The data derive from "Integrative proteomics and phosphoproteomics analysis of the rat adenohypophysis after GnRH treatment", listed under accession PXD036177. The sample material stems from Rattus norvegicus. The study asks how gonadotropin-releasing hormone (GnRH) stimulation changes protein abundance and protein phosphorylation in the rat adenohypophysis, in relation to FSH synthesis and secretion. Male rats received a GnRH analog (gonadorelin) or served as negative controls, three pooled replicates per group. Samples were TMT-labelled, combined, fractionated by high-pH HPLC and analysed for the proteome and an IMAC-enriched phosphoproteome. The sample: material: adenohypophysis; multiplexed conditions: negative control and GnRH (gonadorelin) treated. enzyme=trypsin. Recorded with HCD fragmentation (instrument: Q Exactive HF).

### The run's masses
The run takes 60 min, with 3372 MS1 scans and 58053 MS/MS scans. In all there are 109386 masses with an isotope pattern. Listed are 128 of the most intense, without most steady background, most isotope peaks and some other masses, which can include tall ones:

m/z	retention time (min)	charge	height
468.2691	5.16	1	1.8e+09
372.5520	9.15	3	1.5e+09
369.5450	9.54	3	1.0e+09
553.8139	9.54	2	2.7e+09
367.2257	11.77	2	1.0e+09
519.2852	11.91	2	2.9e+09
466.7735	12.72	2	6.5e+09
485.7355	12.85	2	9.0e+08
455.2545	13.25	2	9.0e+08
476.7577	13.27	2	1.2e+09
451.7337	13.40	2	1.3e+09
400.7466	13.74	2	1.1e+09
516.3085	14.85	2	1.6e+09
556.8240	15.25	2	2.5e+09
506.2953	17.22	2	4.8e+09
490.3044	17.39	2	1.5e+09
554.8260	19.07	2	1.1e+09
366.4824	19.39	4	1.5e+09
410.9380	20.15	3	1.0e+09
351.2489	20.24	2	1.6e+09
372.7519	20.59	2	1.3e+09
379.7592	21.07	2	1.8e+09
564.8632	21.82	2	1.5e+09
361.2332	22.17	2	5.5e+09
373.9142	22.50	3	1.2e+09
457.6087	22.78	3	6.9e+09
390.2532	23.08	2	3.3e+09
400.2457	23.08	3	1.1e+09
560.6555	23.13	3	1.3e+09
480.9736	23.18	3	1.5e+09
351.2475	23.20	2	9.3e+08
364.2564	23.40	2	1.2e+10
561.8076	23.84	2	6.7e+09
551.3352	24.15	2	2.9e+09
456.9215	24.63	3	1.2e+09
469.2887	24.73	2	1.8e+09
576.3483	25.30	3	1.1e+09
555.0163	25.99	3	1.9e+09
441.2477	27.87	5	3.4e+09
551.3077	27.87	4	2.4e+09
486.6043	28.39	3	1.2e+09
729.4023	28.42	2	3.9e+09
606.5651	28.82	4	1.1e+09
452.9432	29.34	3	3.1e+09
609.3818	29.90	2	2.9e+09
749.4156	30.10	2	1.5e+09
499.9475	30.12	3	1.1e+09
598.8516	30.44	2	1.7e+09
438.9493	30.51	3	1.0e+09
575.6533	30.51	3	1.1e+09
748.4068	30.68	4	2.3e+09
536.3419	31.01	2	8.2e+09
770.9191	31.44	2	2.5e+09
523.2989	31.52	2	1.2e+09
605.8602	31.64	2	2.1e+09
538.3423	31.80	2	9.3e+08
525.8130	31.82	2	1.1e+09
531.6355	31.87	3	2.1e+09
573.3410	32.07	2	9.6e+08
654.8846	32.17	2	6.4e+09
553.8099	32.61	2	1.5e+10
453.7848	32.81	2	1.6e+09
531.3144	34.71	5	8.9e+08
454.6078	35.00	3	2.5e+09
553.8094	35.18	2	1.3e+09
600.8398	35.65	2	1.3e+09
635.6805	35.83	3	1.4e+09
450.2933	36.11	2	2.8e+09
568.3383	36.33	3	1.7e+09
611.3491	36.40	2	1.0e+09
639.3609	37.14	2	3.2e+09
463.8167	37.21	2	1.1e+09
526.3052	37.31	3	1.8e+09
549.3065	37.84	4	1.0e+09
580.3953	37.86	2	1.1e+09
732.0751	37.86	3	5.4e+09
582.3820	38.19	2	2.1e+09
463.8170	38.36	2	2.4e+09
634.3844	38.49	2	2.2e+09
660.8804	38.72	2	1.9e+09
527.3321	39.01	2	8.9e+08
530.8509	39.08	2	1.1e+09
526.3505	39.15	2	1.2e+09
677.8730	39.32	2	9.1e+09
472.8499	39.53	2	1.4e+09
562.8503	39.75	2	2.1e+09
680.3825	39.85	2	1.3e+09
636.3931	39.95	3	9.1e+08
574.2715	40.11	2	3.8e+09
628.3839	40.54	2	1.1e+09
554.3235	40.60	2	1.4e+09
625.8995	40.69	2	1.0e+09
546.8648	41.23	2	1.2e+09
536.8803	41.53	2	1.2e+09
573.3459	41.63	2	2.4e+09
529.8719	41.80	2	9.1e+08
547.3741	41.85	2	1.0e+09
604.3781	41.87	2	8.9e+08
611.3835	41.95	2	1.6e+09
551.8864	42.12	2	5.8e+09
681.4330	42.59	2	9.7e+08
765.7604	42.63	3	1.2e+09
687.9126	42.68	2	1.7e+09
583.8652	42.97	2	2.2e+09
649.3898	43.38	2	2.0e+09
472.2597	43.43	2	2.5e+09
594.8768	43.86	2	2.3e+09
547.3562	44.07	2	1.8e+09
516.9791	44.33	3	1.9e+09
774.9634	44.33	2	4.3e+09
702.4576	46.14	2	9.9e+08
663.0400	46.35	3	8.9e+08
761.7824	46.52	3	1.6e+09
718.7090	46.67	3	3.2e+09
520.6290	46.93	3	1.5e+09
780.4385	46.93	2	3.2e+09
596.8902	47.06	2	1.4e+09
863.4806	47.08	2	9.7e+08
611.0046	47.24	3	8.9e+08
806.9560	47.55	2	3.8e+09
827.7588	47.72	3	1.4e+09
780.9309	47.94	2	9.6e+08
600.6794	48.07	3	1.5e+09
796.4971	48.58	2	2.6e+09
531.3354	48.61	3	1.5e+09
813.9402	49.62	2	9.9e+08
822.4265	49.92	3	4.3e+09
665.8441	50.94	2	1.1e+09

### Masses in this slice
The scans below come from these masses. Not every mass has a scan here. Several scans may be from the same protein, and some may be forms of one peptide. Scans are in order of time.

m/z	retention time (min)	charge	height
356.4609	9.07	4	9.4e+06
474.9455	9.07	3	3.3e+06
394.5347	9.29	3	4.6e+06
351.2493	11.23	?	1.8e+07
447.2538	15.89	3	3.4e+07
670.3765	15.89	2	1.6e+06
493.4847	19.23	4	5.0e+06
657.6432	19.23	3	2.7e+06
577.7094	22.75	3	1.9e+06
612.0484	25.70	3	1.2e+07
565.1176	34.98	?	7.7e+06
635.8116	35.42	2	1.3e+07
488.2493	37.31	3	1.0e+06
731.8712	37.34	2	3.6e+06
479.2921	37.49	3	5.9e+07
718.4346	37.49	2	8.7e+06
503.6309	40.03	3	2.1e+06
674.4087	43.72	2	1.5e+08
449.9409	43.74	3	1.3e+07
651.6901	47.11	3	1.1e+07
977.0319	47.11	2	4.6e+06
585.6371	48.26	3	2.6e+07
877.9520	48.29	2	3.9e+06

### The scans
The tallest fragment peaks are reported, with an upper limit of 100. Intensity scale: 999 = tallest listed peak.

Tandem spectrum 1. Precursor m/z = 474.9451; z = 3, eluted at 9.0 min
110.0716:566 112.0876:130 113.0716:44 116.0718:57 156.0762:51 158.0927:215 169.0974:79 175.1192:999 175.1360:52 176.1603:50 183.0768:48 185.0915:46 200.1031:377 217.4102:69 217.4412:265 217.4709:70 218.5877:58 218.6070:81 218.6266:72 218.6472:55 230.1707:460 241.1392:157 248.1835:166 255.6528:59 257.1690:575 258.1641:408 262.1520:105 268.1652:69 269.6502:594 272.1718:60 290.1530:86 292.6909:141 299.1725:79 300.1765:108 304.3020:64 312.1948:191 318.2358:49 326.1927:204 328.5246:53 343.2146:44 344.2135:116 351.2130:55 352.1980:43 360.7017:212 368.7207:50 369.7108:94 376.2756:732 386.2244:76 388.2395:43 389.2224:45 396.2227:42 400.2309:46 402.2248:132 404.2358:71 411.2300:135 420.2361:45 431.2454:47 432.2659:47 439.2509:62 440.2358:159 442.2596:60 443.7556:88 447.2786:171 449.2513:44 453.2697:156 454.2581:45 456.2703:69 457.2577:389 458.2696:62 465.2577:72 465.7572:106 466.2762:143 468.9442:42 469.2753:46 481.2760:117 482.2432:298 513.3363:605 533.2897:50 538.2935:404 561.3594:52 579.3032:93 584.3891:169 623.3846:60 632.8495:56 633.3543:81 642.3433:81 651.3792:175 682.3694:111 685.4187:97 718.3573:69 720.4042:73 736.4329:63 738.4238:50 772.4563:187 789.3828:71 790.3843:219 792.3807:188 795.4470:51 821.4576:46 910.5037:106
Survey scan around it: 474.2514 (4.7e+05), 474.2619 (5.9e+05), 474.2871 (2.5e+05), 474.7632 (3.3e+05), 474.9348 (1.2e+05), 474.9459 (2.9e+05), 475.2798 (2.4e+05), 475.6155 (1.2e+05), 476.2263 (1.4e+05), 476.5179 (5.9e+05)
ID: (+229.16)-NHGISTAHK(+229.16)
Confidence: almost certain
Alternative assignments: none found
From: Low molecular weight phosphotyrosine protein phosphatase (A0ABK0LKL1)
Fragment matches:
mz,ion
110.0716,H immonium
230.1707,intact tag
241.1392,b2^2+
257.1690,y2^2+
269.6502,b3^2+
292.6909,y3^2+
326.1927,b4^2+
343.2146,y4^2+
344.2135,b1
360.7017,b5-18^2+
369.7108,b5^2+
376.2756,y1
411.2300,b6-18^2+
420.2361,b6^2+
453.2697,a2
468.9442,precursor-18^3+
469.2753,precursor-17^3+
481.2760,b2
513.3363,y2
538.2935,b3
623.3846,a4
651.3792,b4
685.4187,y4
720.4042,b5-18
738.4238,b5
772.4563,y5
821.4576,b6-18
910.5037,b7

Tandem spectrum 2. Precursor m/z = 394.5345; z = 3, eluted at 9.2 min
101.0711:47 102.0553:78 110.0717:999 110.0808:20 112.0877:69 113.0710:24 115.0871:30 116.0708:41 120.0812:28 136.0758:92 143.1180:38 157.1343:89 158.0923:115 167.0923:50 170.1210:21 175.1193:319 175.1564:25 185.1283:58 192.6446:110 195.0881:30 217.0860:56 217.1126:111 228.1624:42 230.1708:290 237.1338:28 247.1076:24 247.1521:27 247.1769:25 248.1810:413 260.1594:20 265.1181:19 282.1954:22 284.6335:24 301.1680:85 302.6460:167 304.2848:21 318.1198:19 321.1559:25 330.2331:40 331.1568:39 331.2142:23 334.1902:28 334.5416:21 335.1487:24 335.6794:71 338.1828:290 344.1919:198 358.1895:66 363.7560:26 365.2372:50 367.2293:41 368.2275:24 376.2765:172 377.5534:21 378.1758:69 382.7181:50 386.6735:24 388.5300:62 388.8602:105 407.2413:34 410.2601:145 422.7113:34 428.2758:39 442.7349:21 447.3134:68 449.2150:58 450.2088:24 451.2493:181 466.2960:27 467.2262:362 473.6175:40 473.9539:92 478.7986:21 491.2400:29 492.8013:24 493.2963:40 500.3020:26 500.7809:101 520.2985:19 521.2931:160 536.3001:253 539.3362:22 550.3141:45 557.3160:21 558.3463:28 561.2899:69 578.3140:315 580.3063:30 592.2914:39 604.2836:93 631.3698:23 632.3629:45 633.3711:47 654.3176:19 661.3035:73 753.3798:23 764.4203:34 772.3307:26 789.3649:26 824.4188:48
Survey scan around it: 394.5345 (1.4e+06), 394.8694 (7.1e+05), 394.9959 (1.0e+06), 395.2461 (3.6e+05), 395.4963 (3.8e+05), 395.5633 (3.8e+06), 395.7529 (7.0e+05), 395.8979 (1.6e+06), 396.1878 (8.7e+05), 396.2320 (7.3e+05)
ID: (+229.16)-YQGHEYR
Confidence: almost certain
Alternative assignments: none found
From: Kielin cysteine rich BMP regulator (Kcp, D3ZGP6)
Fragment matches:
mz,ion
101.0711,Q immonium
102.0553,E immonium
110.0717,H immonium
112.0877,R-17 immonium
136.0758,Y immonium
158.0923,y1-17
167.0923,internal GH-28
175.1193,y1
195.0881,internal GH
230.1708,intact tag
302.6460,y4^2+
321.1559,y2-17
331.1568,y5^2+
338.1828,y2
358.1895,b4^2+
365.2372,a1
386.6735,y6-17^2+
388.5300,precursor-18^3+
388.8602,precursor-17^3+
422.7113,b5^2+
449.2150,y3-18
467.2262,y3
493.2963,a2
521.2931,b2
550.3141,a3
561.2899,b3-17
578.3140,b3
604.2836,y4
661.3035,y5
772.3307,y6-17
789.3649,y6

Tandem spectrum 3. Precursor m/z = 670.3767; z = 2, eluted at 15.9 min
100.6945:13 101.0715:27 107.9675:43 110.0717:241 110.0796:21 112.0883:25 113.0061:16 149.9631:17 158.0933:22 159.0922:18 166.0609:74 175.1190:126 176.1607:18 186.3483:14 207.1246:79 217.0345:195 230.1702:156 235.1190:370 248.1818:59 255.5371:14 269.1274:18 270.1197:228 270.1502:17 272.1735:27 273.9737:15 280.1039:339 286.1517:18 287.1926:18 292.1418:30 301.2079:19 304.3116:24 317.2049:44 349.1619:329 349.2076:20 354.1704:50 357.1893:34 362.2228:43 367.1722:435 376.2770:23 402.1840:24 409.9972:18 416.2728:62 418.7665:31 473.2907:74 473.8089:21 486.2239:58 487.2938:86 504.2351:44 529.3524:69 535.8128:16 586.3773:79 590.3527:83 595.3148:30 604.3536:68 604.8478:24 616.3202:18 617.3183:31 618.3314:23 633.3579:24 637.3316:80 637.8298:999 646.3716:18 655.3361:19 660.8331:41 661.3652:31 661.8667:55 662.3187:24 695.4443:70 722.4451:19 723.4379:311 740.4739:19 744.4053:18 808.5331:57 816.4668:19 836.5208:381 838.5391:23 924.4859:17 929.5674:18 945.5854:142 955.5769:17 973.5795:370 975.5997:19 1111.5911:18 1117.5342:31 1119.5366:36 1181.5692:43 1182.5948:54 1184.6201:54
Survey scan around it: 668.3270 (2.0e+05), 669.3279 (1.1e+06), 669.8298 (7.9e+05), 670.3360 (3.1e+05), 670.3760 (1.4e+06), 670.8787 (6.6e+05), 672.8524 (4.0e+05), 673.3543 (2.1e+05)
ID: (+229.16)-SVIGHLHPHGG
Confidence: almost certain
Alternative assignments: none found
From: Isocitrate dehydrogenase [NAD] subunit beta, mitochondrial (Idh3B, Q68FX0)
Fragment matches:
mz,ion
110.0717,H immonium
230.1702,intact tag
270.1197,y3
292.1418,internal PHG
317.2049,b1
349.1619,y4-18
362.2228,b5^2+
367.1722,y4
416.2728,b2
418.7665,b6^2+
487.2938,b7^2+
504.2351,y5
529.3524,b3
535.8128,b8^2+
586.3773,b4
604.3536,b9^2+
617.3183,y6
661.3652,precursor-18^2+
661.8667,precursor-17^2+
695.4443,a5
723.4379,b5
808.5331,a6
836.5208,b6
924.4859,y9
945.5854,a7
955.5769,b7-18
973.5795,b7

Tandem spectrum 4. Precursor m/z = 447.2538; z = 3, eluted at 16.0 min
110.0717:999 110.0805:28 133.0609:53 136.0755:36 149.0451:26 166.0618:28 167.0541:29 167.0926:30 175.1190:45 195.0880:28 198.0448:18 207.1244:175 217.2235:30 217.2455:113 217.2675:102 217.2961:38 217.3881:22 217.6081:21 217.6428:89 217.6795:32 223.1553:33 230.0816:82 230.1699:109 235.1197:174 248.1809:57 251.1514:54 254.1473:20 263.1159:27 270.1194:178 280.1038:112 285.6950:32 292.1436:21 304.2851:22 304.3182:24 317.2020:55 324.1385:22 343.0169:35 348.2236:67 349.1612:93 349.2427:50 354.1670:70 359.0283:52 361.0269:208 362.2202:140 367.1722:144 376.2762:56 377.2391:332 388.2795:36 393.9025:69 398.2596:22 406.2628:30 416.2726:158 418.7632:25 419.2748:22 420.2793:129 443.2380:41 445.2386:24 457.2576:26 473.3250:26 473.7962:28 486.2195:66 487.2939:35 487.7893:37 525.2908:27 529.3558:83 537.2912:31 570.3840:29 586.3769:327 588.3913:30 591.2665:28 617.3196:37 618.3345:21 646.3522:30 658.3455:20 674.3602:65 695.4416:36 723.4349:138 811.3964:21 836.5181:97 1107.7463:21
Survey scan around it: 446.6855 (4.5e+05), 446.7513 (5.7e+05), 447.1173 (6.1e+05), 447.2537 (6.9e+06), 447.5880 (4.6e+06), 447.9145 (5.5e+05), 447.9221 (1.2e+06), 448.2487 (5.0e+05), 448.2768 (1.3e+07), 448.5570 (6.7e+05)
Same neutral mass as scan 3, at another charge and at about the same time. Shared peaks include scan 3's b5, b5^2+, b6, b6^2+, b7^2+, y3, y4 and y6.
ID: (+229.16)-SVIGHLHPHGG
Confidence: almost certain
Alternative assignments: none found
From: Isocitrate dehydrogenase [NAD] subunit beta, mitochondrial (Idh3B, Q68FX0)
Fragment matches:
mz,ion
110.0717,H immonium
133.0609,y2
167.0926,internal GH-28
195.0880,internal GH
207.1244,internal HP-28
223.1553,internal HL-28
230.1699,intact tag
235.1197,internal HP
251.1514,internal HL
270.1194,y3
317.2020,b1
349.1612,y4-18
362.2202,b5^2+
367.1722,y4
388.2795,a2
398.2596,b2-18
416.2726,b2
418.7632,b6^2+
487.2939,b7^2+
529.3558,b3
586.3769,b4
617.3196,y6
695.4416,a5
723.4349,b5
811.3964,y8
836.5181,b6

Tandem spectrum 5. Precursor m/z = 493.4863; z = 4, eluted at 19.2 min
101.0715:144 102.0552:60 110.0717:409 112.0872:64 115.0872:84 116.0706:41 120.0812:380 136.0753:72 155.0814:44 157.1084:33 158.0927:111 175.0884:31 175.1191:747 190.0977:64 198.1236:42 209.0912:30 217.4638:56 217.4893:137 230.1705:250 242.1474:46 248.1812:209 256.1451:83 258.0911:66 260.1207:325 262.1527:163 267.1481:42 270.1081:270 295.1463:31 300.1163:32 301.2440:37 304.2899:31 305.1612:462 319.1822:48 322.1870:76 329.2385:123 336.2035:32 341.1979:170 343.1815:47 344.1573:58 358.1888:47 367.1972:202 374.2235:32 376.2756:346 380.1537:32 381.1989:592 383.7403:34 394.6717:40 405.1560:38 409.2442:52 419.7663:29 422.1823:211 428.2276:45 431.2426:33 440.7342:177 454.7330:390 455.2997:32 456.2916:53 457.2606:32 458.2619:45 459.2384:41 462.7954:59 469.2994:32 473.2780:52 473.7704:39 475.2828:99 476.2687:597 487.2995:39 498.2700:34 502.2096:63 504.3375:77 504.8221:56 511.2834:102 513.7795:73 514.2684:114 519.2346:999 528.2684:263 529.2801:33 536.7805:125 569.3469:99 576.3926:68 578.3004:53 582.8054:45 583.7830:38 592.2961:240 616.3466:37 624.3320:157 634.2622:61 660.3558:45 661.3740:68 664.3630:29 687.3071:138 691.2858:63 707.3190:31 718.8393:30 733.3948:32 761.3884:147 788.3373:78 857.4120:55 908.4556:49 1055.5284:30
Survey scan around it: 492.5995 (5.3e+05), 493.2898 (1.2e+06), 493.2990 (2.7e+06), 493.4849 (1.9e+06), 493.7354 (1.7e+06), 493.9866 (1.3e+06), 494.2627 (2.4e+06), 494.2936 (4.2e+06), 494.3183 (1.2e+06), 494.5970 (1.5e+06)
ID: (+229.16)-HQEHFFQPGDPC(+57.02)SR
Confidence: almost certain
Alternative assignments: none found
From: Kielin cysteine rich BMP regulator (Kcp, D3ZGP6)
Fragment matches:
mz,ion
101.0715,Q immonium
102.0552,E immonium
110.0717,H immonium
112.0872,R-17 immonium
120.0812,F immonium
155.0814,internal PG
157.1084,y1-18
158.0927,y1-17
175.1191,y1
230.1705,intact tag
258.0911,internal PC(+57.02)
260.1207,y4^2+
262.1527,y2
267.1481,internal FF-28
270.1081,internal PGD
295.1463,internal FF
381.1989,b4^2+
394.6717,y7^2+
405.1560,y3-17
422.1823,y3
454.7330,b5^2+
502.2096,y4-17
519.2346,y4
528.2684,b6^2+
583.7830,b7-17^2+
592.2961,b7^2+
624.3320,b3
634.2622,y5
691.2858,y6
733.3948,a4
761.3884,b4
788.3373,y7
908.4556,b5
1055.5284,b6

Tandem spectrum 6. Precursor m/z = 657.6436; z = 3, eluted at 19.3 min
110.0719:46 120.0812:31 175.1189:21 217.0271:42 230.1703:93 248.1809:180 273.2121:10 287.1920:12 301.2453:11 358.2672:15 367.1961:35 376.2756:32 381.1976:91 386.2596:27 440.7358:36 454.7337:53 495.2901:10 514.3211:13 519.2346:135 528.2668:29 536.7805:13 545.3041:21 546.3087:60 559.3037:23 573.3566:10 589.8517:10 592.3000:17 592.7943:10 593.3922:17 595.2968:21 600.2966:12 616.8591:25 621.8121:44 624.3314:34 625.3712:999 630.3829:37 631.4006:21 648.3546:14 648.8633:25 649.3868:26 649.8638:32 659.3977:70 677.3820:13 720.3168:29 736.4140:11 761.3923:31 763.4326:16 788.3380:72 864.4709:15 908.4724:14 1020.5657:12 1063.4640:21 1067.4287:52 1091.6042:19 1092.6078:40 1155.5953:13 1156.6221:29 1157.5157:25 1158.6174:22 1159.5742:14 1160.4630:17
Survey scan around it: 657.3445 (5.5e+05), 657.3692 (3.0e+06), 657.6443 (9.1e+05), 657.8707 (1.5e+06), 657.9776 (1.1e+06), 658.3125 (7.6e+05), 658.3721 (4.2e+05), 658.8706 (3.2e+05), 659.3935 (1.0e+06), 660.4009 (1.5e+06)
The same neutral mass as scan 5, at another charge and at about the same time. Recurring here: that scan's b4, b4^2+, b5^2+, b6^2+, b7^2+, y1, y4 and y7.
ID: (+229.16)-HQEHFFQPGDPC(+57.02)SR
Confidence: almost certain
Alternative assignments: none found
From: Kielin cysteine rich BMP regulator (Kcp, D3ZGP6)
Fragment matches:
mz,ion
110.0719,H immonium
120.0812,F immonium
175.1189,y1
230.1703,intact tag
381.1976,b4^2+
454.7337,b5^2+
495.2901,b2
519.2346,y4
528.2668,b6^2+
592.3000,b7^2+
624.3314,b3
761.3923,b4
788.3380,y7
1063.4640,y9

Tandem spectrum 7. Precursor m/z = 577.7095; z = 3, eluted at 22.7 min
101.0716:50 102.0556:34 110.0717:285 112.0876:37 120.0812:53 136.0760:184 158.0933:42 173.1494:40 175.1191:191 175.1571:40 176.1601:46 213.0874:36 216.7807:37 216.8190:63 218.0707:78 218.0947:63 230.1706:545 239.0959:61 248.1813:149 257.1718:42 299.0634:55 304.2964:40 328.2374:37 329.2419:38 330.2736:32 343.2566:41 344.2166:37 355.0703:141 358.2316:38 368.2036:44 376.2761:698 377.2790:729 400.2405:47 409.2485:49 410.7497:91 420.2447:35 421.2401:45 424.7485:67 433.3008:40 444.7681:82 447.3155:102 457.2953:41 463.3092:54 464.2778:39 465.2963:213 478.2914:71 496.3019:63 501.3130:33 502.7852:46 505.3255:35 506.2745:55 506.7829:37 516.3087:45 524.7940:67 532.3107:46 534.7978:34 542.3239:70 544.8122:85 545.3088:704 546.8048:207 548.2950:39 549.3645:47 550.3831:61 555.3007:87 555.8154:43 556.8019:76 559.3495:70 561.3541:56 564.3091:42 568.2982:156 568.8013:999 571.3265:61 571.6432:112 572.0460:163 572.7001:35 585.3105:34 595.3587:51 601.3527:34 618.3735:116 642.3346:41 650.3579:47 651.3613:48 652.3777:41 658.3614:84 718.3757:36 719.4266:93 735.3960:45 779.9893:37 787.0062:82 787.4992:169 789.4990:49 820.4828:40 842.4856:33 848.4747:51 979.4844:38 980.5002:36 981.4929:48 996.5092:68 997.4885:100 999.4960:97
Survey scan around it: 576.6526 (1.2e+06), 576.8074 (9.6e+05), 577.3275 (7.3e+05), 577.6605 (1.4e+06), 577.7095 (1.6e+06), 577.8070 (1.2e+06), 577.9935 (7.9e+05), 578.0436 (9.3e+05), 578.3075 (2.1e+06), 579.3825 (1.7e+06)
ID: none found

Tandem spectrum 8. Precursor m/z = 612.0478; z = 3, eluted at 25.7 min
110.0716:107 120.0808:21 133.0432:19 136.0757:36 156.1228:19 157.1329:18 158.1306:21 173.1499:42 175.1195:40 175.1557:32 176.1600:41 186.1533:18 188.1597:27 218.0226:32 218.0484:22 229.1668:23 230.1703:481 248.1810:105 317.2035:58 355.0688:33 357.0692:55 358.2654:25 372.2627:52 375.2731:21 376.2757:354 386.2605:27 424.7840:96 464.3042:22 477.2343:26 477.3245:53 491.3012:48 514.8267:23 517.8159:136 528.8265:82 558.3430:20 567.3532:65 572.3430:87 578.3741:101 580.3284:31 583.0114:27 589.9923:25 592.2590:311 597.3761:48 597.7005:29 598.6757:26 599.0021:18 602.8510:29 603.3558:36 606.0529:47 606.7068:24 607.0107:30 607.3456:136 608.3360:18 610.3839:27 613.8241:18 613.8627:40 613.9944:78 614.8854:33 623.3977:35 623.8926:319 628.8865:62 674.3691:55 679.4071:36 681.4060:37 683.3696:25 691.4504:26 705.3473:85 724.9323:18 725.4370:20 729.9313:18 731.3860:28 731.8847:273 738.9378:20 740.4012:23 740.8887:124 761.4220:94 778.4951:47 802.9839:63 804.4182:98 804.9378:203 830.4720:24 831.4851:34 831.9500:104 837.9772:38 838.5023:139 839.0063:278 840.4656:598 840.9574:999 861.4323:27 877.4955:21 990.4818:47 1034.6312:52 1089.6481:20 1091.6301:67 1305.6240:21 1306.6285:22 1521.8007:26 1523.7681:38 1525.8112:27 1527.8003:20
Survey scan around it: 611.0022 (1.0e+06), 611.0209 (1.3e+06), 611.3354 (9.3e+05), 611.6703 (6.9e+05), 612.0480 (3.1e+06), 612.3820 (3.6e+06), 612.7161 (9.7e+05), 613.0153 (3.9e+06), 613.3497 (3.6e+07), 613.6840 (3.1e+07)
ID: (+229.16)-GVK(+229.16)PSESITTK(+229.16)
Confidence: highly likely
Alternative assignments: none found
From: Erbin (Erbin, A0A8I6AE43)
Fragment matches:
mz,ion
230.1703,intact tag
358.2654,a2
372.2627,b3^2+
376.2757,y1
386.2605,b2
464.3042,b5^2+
477.3245,y2
528.8265,b6^2+
572.3430,b7^2+
578.3741,y3
628.8865,b8^2+
679.4071,b9^2+
691.4504,y4
724.9323,y9^2+
725.4370,y9^2+ iso1
729.9313,b10^2+
778.4951,y5

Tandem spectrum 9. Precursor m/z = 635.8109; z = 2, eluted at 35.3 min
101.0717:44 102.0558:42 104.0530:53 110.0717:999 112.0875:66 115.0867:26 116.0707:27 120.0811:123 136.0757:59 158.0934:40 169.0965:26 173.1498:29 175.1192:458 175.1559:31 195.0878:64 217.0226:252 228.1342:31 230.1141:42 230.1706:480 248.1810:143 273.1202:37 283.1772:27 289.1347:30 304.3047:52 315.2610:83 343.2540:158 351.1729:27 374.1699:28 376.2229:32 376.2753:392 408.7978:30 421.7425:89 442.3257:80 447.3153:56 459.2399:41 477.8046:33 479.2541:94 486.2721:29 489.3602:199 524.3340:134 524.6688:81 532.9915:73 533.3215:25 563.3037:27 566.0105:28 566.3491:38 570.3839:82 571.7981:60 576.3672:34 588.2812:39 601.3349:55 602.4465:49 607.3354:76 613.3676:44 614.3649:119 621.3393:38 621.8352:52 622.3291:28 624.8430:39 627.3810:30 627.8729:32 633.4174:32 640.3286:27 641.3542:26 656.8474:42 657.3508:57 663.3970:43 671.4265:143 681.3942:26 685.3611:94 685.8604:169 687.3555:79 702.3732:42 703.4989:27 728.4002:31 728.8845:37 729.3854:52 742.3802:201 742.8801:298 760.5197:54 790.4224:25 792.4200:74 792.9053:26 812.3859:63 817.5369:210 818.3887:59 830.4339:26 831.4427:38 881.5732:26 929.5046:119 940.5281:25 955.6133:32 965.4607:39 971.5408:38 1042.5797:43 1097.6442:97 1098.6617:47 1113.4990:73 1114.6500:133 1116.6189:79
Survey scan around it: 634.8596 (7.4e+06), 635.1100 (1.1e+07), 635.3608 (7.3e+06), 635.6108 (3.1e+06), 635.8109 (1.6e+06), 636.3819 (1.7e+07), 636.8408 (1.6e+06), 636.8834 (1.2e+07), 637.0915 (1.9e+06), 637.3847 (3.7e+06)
ID: (+229.16)-GGDEVMFMR
Confidence: highly likely
Alternative assignments: none found
From: SEC63 homolog, protein translocation regulator (Sec63, A0A8I5ZYJ9)
Fragment matches:
mz,ion
102.0558,E immonium
104.0530,M immonium
112.0875,R-17 immonium
120.0811,F immonium
158.0934,y1-17
175.1192,y1
230.1706,intact tag
289.1347,y2-17
459.2399,b3
588.2812,b4
687.3555,b5
812.3859,y6
818.3887,b6
965.4607,b7

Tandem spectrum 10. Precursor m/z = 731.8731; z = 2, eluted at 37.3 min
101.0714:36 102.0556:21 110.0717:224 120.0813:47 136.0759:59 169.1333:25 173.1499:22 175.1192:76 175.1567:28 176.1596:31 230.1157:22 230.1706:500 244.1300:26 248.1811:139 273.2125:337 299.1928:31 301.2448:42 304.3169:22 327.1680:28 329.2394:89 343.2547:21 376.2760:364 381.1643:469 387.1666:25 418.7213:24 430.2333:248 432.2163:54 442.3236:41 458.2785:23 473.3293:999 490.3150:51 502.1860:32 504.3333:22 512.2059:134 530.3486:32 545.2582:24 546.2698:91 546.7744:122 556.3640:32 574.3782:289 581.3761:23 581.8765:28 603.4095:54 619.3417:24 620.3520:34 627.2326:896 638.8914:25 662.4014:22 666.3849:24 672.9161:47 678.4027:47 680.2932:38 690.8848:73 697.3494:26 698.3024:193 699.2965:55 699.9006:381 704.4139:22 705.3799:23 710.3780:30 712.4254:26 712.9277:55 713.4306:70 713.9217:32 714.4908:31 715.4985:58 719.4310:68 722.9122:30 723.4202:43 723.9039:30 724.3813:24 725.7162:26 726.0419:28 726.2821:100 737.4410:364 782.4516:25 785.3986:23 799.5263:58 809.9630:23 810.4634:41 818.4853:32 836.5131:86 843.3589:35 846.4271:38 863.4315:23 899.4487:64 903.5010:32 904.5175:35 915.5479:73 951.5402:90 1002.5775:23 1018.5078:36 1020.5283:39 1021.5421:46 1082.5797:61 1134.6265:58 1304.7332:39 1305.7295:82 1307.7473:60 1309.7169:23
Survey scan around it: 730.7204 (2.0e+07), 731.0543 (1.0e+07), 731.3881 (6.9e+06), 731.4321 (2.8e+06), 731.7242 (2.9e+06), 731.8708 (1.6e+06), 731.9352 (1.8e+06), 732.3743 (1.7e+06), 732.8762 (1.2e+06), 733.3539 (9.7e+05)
ID: (+229.16)-C(+47.98)MDVYTPK(+229.16)
Confidence: highly likely
Alternative assignments: none found
From: Casein kinase II subunit beta (Csnk2b, P67874)
Fragment matches:
mz,ion
136.0759,Y immonium
230.1706,intact tag
376.2760,y1
381.1643,b1
473.3293,y2
512.2059,b2
556.3640,y3-18
574.3782,y3
627.2326,b3
719.4310,y4-18
737.4410,y4
836.5131,y5
951.5402,y6
1082.5797,y7

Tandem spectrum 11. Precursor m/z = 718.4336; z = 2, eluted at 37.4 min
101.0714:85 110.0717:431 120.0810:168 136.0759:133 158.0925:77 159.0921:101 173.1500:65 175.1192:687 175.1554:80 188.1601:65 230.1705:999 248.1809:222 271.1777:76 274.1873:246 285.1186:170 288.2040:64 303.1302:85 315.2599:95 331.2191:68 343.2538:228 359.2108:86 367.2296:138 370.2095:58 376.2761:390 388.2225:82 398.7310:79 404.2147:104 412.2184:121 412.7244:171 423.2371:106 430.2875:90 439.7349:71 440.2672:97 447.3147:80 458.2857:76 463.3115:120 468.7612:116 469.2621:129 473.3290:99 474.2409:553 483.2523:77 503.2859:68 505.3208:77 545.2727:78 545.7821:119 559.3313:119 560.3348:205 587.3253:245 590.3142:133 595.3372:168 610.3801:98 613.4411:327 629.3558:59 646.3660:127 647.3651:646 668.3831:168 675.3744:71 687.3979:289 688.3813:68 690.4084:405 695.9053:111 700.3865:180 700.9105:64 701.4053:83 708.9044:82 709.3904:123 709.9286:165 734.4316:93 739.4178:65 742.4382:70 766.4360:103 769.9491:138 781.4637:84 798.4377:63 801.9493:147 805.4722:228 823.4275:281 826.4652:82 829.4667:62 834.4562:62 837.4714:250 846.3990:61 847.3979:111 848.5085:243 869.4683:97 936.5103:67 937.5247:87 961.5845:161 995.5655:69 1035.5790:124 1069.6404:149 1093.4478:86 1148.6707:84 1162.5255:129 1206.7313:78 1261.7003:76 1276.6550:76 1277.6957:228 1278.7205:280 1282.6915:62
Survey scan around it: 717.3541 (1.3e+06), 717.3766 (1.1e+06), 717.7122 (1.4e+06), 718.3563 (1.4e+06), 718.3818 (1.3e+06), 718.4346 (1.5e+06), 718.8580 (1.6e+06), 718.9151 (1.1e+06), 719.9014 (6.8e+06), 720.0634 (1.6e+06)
ID: (+229.16)-HNNLDLVIIR
Confidence: almost certain
Alternative assignments: none found
From: Isocitrate dehydrogenase [NAD] subunit beta, mitochondrial (Idh3B, Q68FX0)
Fragment matches:
mz,ion
110.0717,H immonium
158.0925,y1-17
175.1192,y1
230.1705,intact tag
271.1777,y2-17
288.2040,y2
367.2296,b1
412.2184,b5^2+
468.7612,b6^2+
469.2621,b6^2+ iso1
613.4411,y5
823.4275,b5
936.5103,b6
1035.5790,b7
1069.6404,y9
1148.6707,b8
Likely interfering peptide: (+229.16)-LC(+57.02)SPC(+57.02)WEVR/2 at m/z 718.36, with y2 274.1873, b2 503.2859, b3 590.3142, y6 846.3990, b5 847.3979, b7 1162.5255

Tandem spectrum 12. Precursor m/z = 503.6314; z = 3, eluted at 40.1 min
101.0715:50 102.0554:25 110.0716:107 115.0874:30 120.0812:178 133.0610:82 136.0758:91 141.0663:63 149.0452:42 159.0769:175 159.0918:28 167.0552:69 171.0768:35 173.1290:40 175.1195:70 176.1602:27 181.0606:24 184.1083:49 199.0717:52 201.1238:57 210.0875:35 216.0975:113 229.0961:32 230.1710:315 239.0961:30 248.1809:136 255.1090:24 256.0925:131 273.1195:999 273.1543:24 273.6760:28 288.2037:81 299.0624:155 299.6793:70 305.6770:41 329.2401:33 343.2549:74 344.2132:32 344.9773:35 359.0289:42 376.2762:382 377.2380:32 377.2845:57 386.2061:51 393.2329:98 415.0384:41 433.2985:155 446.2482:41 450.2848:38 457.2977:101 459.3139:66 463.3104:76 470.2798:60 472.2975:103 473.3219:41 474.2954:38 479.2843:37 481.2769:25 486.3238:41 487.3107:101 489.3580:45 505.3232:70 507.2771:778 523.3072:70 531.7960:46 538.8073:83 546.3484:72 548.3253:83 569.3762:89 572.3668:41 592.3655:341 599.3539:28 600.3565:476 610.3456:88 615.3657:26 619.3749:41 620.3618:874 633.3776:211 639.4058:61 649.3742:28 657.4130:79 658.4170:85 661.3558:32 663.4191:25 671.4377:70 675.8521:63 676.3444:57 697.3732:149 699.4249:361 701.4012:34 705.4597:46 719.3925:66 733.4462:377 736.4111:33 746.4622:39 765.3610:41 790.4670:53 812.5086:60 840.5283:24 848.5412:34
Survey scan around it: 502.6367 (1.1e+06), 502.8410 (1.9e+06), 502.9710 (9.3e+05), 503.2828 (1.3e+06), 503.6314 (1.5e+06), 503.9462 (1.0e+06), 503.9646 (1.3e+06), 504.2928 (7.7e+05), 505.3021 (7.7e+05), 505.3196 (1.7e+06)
ID: (+229.16)-LEQVLSSM(+15.99)K(+229.16)
Confidence: almost certain
Alternative assignments: none found
From: Isocitrate dehydrogenase [NAD] subunit beta, mitochondrial (Idh3B, Q68FX0)
Fragment matches:
mz,ion
101.0715,Q immonium
102.0554,E immonium
230.1710,intact tag
273.6760,y3-64^2+
305.6770,y3^2+
343.2549,b1
376.2762,y1
459.3139,y2-64
472.2975,b2
523.3072,y2
546.3484,y3-64
572.3668,a3
600.3565,b3
610.3456,y3
633.3776,y4-64
697.3732,y4
699.4249,b4
746.4622,y5-64
812.5086,b5

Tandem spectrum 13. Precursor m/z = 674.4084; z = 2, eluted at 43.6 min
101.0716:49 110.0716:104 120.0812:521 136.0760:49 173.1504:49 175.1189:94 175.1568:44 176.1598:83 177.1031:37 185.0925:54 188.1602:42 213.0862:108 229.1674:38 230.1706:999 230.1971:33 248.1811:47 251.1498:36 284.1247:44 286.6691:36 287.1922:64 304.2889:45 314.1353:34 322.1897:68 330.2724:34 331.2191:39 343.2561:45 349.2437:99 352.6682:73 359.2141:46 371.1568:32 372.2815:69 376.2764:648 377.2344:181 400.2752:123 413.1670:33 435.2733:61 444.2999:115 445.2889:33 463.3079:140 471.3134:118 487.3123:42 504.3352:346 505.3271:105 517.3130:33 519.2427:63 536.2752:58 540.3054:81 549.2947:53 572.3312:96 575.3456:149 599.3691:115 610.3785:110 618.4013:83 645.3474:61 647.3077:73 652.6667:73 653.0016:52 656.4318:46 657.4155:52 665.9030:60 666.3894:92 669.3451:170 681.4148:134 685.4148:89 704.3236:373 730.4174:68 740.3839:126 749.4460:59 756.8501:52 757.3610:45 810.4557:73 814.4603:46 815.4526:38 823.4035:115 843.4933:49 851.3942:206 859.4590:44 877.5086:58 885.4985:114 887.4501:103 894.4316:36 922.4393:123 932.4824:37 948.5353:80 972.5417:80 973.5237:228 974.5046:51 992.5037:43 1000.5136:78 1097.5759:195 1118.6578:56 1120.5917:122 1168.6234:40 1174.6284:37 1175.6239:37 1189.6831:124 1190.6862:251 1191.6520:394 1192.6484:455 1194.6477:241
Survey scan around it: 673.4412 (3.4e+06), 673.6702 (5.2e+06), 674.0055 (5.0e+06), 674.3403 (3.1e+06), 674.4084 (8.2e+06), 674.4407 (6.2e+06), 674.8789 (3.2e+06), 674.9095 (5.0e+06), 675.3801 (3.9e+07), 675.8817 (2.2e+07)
ID: (+229.16)-GIAQMLEK(+229.16)
Confidence: almost certain
Alternative assignments: none found
From: Casein kinase II subunit beta (Csnk2b, P67874)
Fragment matches:
mz,ion
101.0716,Q immonium
230.1706,intact tag
287.1922,b1
372.2815,a2
376.2764,y1
400.2752,b2
471.3134,b3
487.3123,y2-18
505.3271,y2
599.3691,b4
618.4013,y3
665.9030,precursor-17^2+
730.4174,b5
749.4460,y4
843.4933,b6
877.5086,y5
948.5353,y6
972.5417,b7
Likely interfering peptide: (+229.16)-FYEAFSK(+229.16)/2 at m/z 675.38, with y2 463.3079, b2 540.3054, y3 610.3785, b3 669.3451, y4 681.4148, b4 740.3839, y5 810.4557, b5 887.4501, y6 973.5237

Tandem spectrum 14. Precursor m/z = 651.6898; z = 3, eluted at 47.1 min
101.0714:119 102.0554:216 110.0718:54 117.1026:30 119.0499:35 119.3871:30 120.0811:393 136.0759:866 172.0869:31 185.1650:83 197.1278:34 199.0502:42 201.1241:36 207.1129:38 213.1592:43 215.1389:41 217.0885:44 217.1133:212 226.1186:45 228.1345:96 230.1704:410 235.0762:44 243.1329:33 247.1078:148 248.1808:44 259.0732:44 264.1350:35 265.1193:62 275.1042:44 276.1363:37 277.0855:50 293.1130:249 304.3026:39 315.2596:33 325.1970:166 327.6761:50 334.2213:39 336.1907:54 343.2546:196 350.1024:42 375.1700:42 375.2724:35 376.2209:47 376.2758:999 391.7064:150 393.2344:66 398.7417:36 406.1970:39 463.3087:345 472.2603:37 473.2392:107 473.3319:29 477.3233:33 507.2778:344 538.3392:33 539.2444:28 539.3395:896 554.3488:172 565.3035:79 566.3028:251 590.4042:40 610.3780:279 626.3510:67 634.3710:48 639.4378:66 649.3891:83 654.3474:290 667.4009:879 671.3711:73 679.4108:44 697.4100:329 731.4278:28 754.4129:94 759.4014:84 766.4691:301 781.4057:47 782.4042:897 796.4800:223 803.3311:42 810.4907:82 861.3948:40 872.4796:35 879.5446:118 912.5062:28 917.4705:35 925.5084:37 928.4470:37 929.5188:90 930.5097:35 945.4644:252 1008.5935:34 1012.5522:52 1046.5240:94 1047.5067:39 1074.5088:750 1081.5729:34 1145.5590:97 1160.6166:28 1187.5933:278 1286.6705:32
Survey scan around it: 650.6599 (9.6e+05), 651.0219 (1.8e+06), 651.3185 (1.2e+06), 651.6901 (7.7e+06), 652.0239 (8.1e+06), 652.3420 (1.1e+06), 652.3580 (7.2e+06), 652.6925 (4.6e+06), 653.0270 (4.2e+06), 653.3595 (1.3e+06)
ID: (+229.16)-YNFQYELVQYK(+229.16)
Confidence: almost certain
Alternative assignments: none found
From: UDP-glucose:glycoprotein glucosyltransferase 1 (Uggt1, Q9JLA3)
Fragment matches:
mz,ion
101.0714,Q immonium
102.0554,E immonium
120.0811,F immonium
136.0759,Y immonium
185.1650,internal LV-28
213.1592,internal LV
215.1389,internal EL-28
228.1345,internal VQ
230.1704,intact tag
243.1329,internal EL
265.1193,internal YE-28
275.1042,internal YE-18
276.1363,internal FQ
293.1130,internal YE
376.2758,y1
393.2344,b1
406.1970,internal YEL
507.2778,b2
539.3395,y2
626.3510,a3
649.3891,y3-18
654.3474,b3
667.4009,y3
754.4129,a4
766.4691,y4
782.4042,b4
879.5446,y5
917.4705,a5
928.4470,b5-17
945.4644,b5
1008.5935,y6
1074.5088,b6
1187.5933,b7
1286.6705,b8

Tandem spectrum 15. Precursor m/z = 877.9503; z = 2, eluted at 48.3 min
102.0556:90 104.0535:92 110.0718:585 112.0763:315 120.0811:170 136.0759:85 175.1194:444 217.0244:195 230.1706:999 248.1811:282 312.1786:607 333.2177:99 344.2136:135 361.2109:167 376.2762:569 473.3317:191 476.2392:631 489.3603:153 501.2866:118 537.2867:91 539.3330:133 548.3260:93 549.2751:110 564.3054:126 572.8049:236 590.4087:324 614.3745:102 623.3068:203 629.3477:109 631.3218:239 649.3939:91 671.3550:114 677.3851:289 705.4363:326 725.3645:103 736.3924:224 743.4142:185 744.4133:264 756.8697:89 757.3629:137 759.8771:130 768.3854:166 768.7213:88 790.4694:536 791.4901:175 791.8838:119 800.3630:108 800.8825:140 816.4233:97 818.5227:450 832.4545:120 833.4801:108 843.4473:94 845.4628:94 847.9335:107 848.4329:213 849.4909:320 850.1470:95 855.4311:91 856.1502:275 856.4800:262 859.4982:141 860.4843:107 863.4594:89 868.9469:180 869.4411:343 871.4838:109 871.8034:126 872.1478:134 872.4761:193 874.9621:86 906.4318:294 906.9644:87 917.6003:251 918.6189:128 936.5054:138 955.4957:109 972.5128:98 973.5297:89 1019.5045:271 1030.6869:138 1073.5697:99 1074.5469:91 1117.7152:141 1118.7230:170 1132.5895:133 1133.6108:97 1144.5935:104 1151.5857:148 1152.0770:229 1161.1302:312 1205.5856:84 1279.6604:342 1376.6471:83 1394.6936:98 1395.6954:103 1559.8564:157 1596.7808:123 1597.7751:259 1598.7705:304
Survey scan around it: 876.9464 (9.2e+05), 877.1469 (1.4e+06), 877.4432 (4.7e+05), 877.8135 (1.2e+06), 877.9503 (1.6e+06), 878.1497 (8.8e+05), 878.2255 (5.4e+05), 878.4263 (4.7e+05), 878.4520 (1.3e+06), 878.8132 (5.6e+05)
ID: (+229.16)-MDFILSHALYC(+57.02)R
Confidence: almost certain
Alternative assignments: none found
From: UDP-glucose:glycoprotein glucosyltransferase 1 (Uggt1, Q9JLA3)
Fragment matches:
mz,ion
104.0535,M immonium
110.0718,H immonium
120.0811,F immonium
136.0759,Y immonium
175.1194,y1
230.1706,intact tag
333.2177,a1
361.2109,b1
476.2392,b2
537.2867,b7^2+
572.8049,b8^2+
623.3068,b3
629.3477,b9^2+
631.3218,y10-18^2+
736.3924,b4
868.9469,precursor-18^2+
869.4411,precursor-17^2+
906.4318,y7
936.5054,b6
1019.5045,y8
1073.5697,b7
1132.5895,y9
1144.5935,b8
1279.6604,y10
1394.6936,y11
1395.6954,y11 iso1

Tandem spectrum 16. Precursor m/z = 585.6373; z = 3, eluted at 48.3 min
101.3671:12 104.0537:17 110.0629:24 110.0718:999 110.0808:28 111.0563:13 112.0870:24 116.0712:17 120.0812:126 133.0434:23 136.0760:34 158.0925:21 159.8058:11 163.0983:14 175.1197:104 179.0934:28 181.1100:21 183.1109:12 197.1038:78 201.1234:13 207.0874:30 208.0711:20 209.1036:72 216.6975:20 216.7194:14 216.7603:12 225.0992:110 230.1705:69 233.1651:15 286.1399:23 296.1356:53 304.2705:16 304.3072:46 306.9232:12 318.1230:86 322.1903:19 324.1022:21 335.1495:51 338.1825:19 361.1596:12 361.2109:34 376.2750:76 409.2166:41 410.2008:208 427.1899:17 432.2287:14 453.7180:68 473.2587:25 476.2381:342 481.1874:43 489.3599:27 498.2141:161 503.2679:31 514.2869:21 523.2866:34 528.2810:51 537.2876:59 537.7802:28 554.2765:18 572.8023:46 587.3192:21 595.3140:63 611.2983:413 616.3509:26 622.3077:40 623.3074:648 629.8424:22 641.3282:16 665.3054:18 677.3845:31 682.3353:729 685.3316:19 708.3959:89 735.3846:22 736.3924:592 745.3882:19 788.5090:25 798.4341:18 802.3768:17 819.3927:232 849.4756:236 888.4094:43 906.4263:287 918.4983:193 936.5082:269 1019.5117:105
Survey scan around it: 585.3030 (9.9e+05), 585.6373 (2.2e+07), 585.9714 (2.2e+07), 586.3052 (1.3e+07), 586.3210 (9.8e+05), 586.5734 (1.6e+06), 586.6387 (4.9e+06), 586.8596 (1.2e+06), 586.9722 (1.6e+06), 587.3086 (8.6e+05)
Same neutral mass as scan 15, in a different charge state and at about the same time. The peaks in common include scan 15's b3, b4, b6, b7^2+, b8^2+, y1, y7 and y8.
ID: (+229.16)-MDFILSHALYC(+57.02)R
Confidence: almost certain
Alternative assignments: none found
From: UDP-glucose:glycoprotein glucosyltransferase 1 (Uggt1, Q9JLA3)
Fragment matches:
mz,ion
104.0537,M immonium
110.0718,H immonium
112.0870,R-17 immonium
120.0812,F immonium
133.0434,C(cam) immonium
136.0760,Y immonium
158.0925,y1-17
175.1197,y1
181.1100,internal HA-28
197.1038,internal SH-28
201.1234,internal LS
207.0874,internal SH-18
209.1036,internal HA
225.0992,internal SH
230.1705,intact tag
296.1356,internal SHA
318.1230,y2-17
322.1903,internal HAL
324.1022,internal YC(+57.02)
335.1495,y2
338.1825,internal LSH
361.2109,b1
410.2008,y6^2+
453.7180,y7^2+
476.2381,b2
481.1874,y3-17
498.2141,y3
528.2810,b7-18^2+
537.2876,b7^2+
572.8023,b8^2+
595.3140,a3
611.2983,y4
623.3074,b3
665.3054,y5-17
682.3353,y5
708.3959,a4
736.3924,b4
819.3927,y6
849.4756,b5
888.4094,y7-18
906.4263,y7
918.4983,b6-18
936.5082,b6
1019.5117,y8

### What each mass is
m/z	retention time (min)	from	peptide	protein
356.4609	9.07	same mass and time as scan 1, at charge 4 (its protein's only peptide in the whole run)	(+229.16)-NHGISTAHK(+229.16)	Low molecular weight phosphotyrosine protein phosphatase (A0ABK0LKL1) (rests on one peptide)
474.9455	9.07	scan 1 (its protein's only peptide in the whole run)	(+229.16)-NHGISTAHK(+229.16)	Low molecular weight phosphotyrosine protein phosphatase (A0ABK0LKL1) (rests on one peptide)
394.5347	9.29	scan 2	(+229.16)-YQGHEYR	Kcp
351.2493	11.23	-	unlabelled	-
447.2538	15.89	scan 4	(+229.16)-SVIGHLHPHGG	Idh3B
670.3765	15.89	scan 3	(+229.16)-SVIGHLHPHGG	Idh3B
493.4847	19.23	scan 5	(+229.16)-HQEHFFQPGDPC(+57.02)SR	Kcp
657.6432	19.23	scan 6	(+229.16)-HQEHFFQPGDPC(+57.02)SR	Kcp
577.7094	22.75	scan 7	unlabelled	-
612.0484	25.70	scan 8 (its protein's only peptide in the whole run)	(+229.16)-GVK(+229.16)PSESITTK(+229.16)	Erbin (rests on one peptide)
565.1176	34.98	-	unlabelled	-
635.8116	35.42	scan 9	(+229.16)-GGDEVMFMR	Sec63
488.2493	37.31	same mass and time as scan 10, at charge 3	(+229.16)-C(+47.98)MDVYTPK(+229.16)	Csnk2b
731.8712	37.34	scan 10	(+229.16)-C(+47.98)MDVYTPK(+229.16)	Csnk2b
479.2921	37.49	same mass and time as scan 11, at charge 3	(+229.16)-HNNLDLVIIR	Idh3B
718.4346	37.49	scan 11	(+229.16)-HNNLDLVIIR	Idh3B
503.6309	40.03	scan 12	(+229.16)-LEQVLSSM(+15.99)K(+229.16)	Idh3B
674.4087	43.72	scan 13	(+229.16)-GIAQMLEK(+229.16)	Csnk2b
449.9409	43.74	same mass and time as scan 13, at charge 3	(+229.16)-GIAQMLEK(+229.16)	Csnk2b
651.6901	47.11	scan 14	(+229.16)-YNFQYELVQYK(+229.16)	Uggt1
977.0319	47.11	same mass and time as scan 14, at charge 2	(+229.16)-YNFQYELVQYK(+229.16)	Uggt1
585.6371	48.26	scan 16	(+229.16)-MDFILSHALYC(+57.02)R	Uggt1
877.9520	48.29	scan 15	(+229.16)-MDFILSHALYC(+57.02)R	Uggt1

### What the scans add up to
- Scans 2, 5 and 6: 2 peptides of Kielin cysteine rich BMP regulator (Kcp, D3ZGP6). These scans cover residues 465-471 and 769-782 of its 1641 residues.
- Scans 3, 4, 11 and 12: 3 peptides of Isocitrate dehydrogenase [NAD] subunit beta, mitochondrial (Idh3B, Q68FX0). These scans cover residues 97-105, 155-164 and 375-385 of its 385 residues.
- Scans 10 and 13: 2 peptides of Casein kinase II subunit beta (Csnk2b, P67874). These scans cover residues 93-100 and 140-147 of its 215 residues.
- Scans 14, 15 and 16: 2 peptides of UDP-glucose:glycoprotein glucosyltransferase 1 (Uggt1, Q9JLA3). These scans cover residues 870-881 and 1310-1320 of its 1551 residues.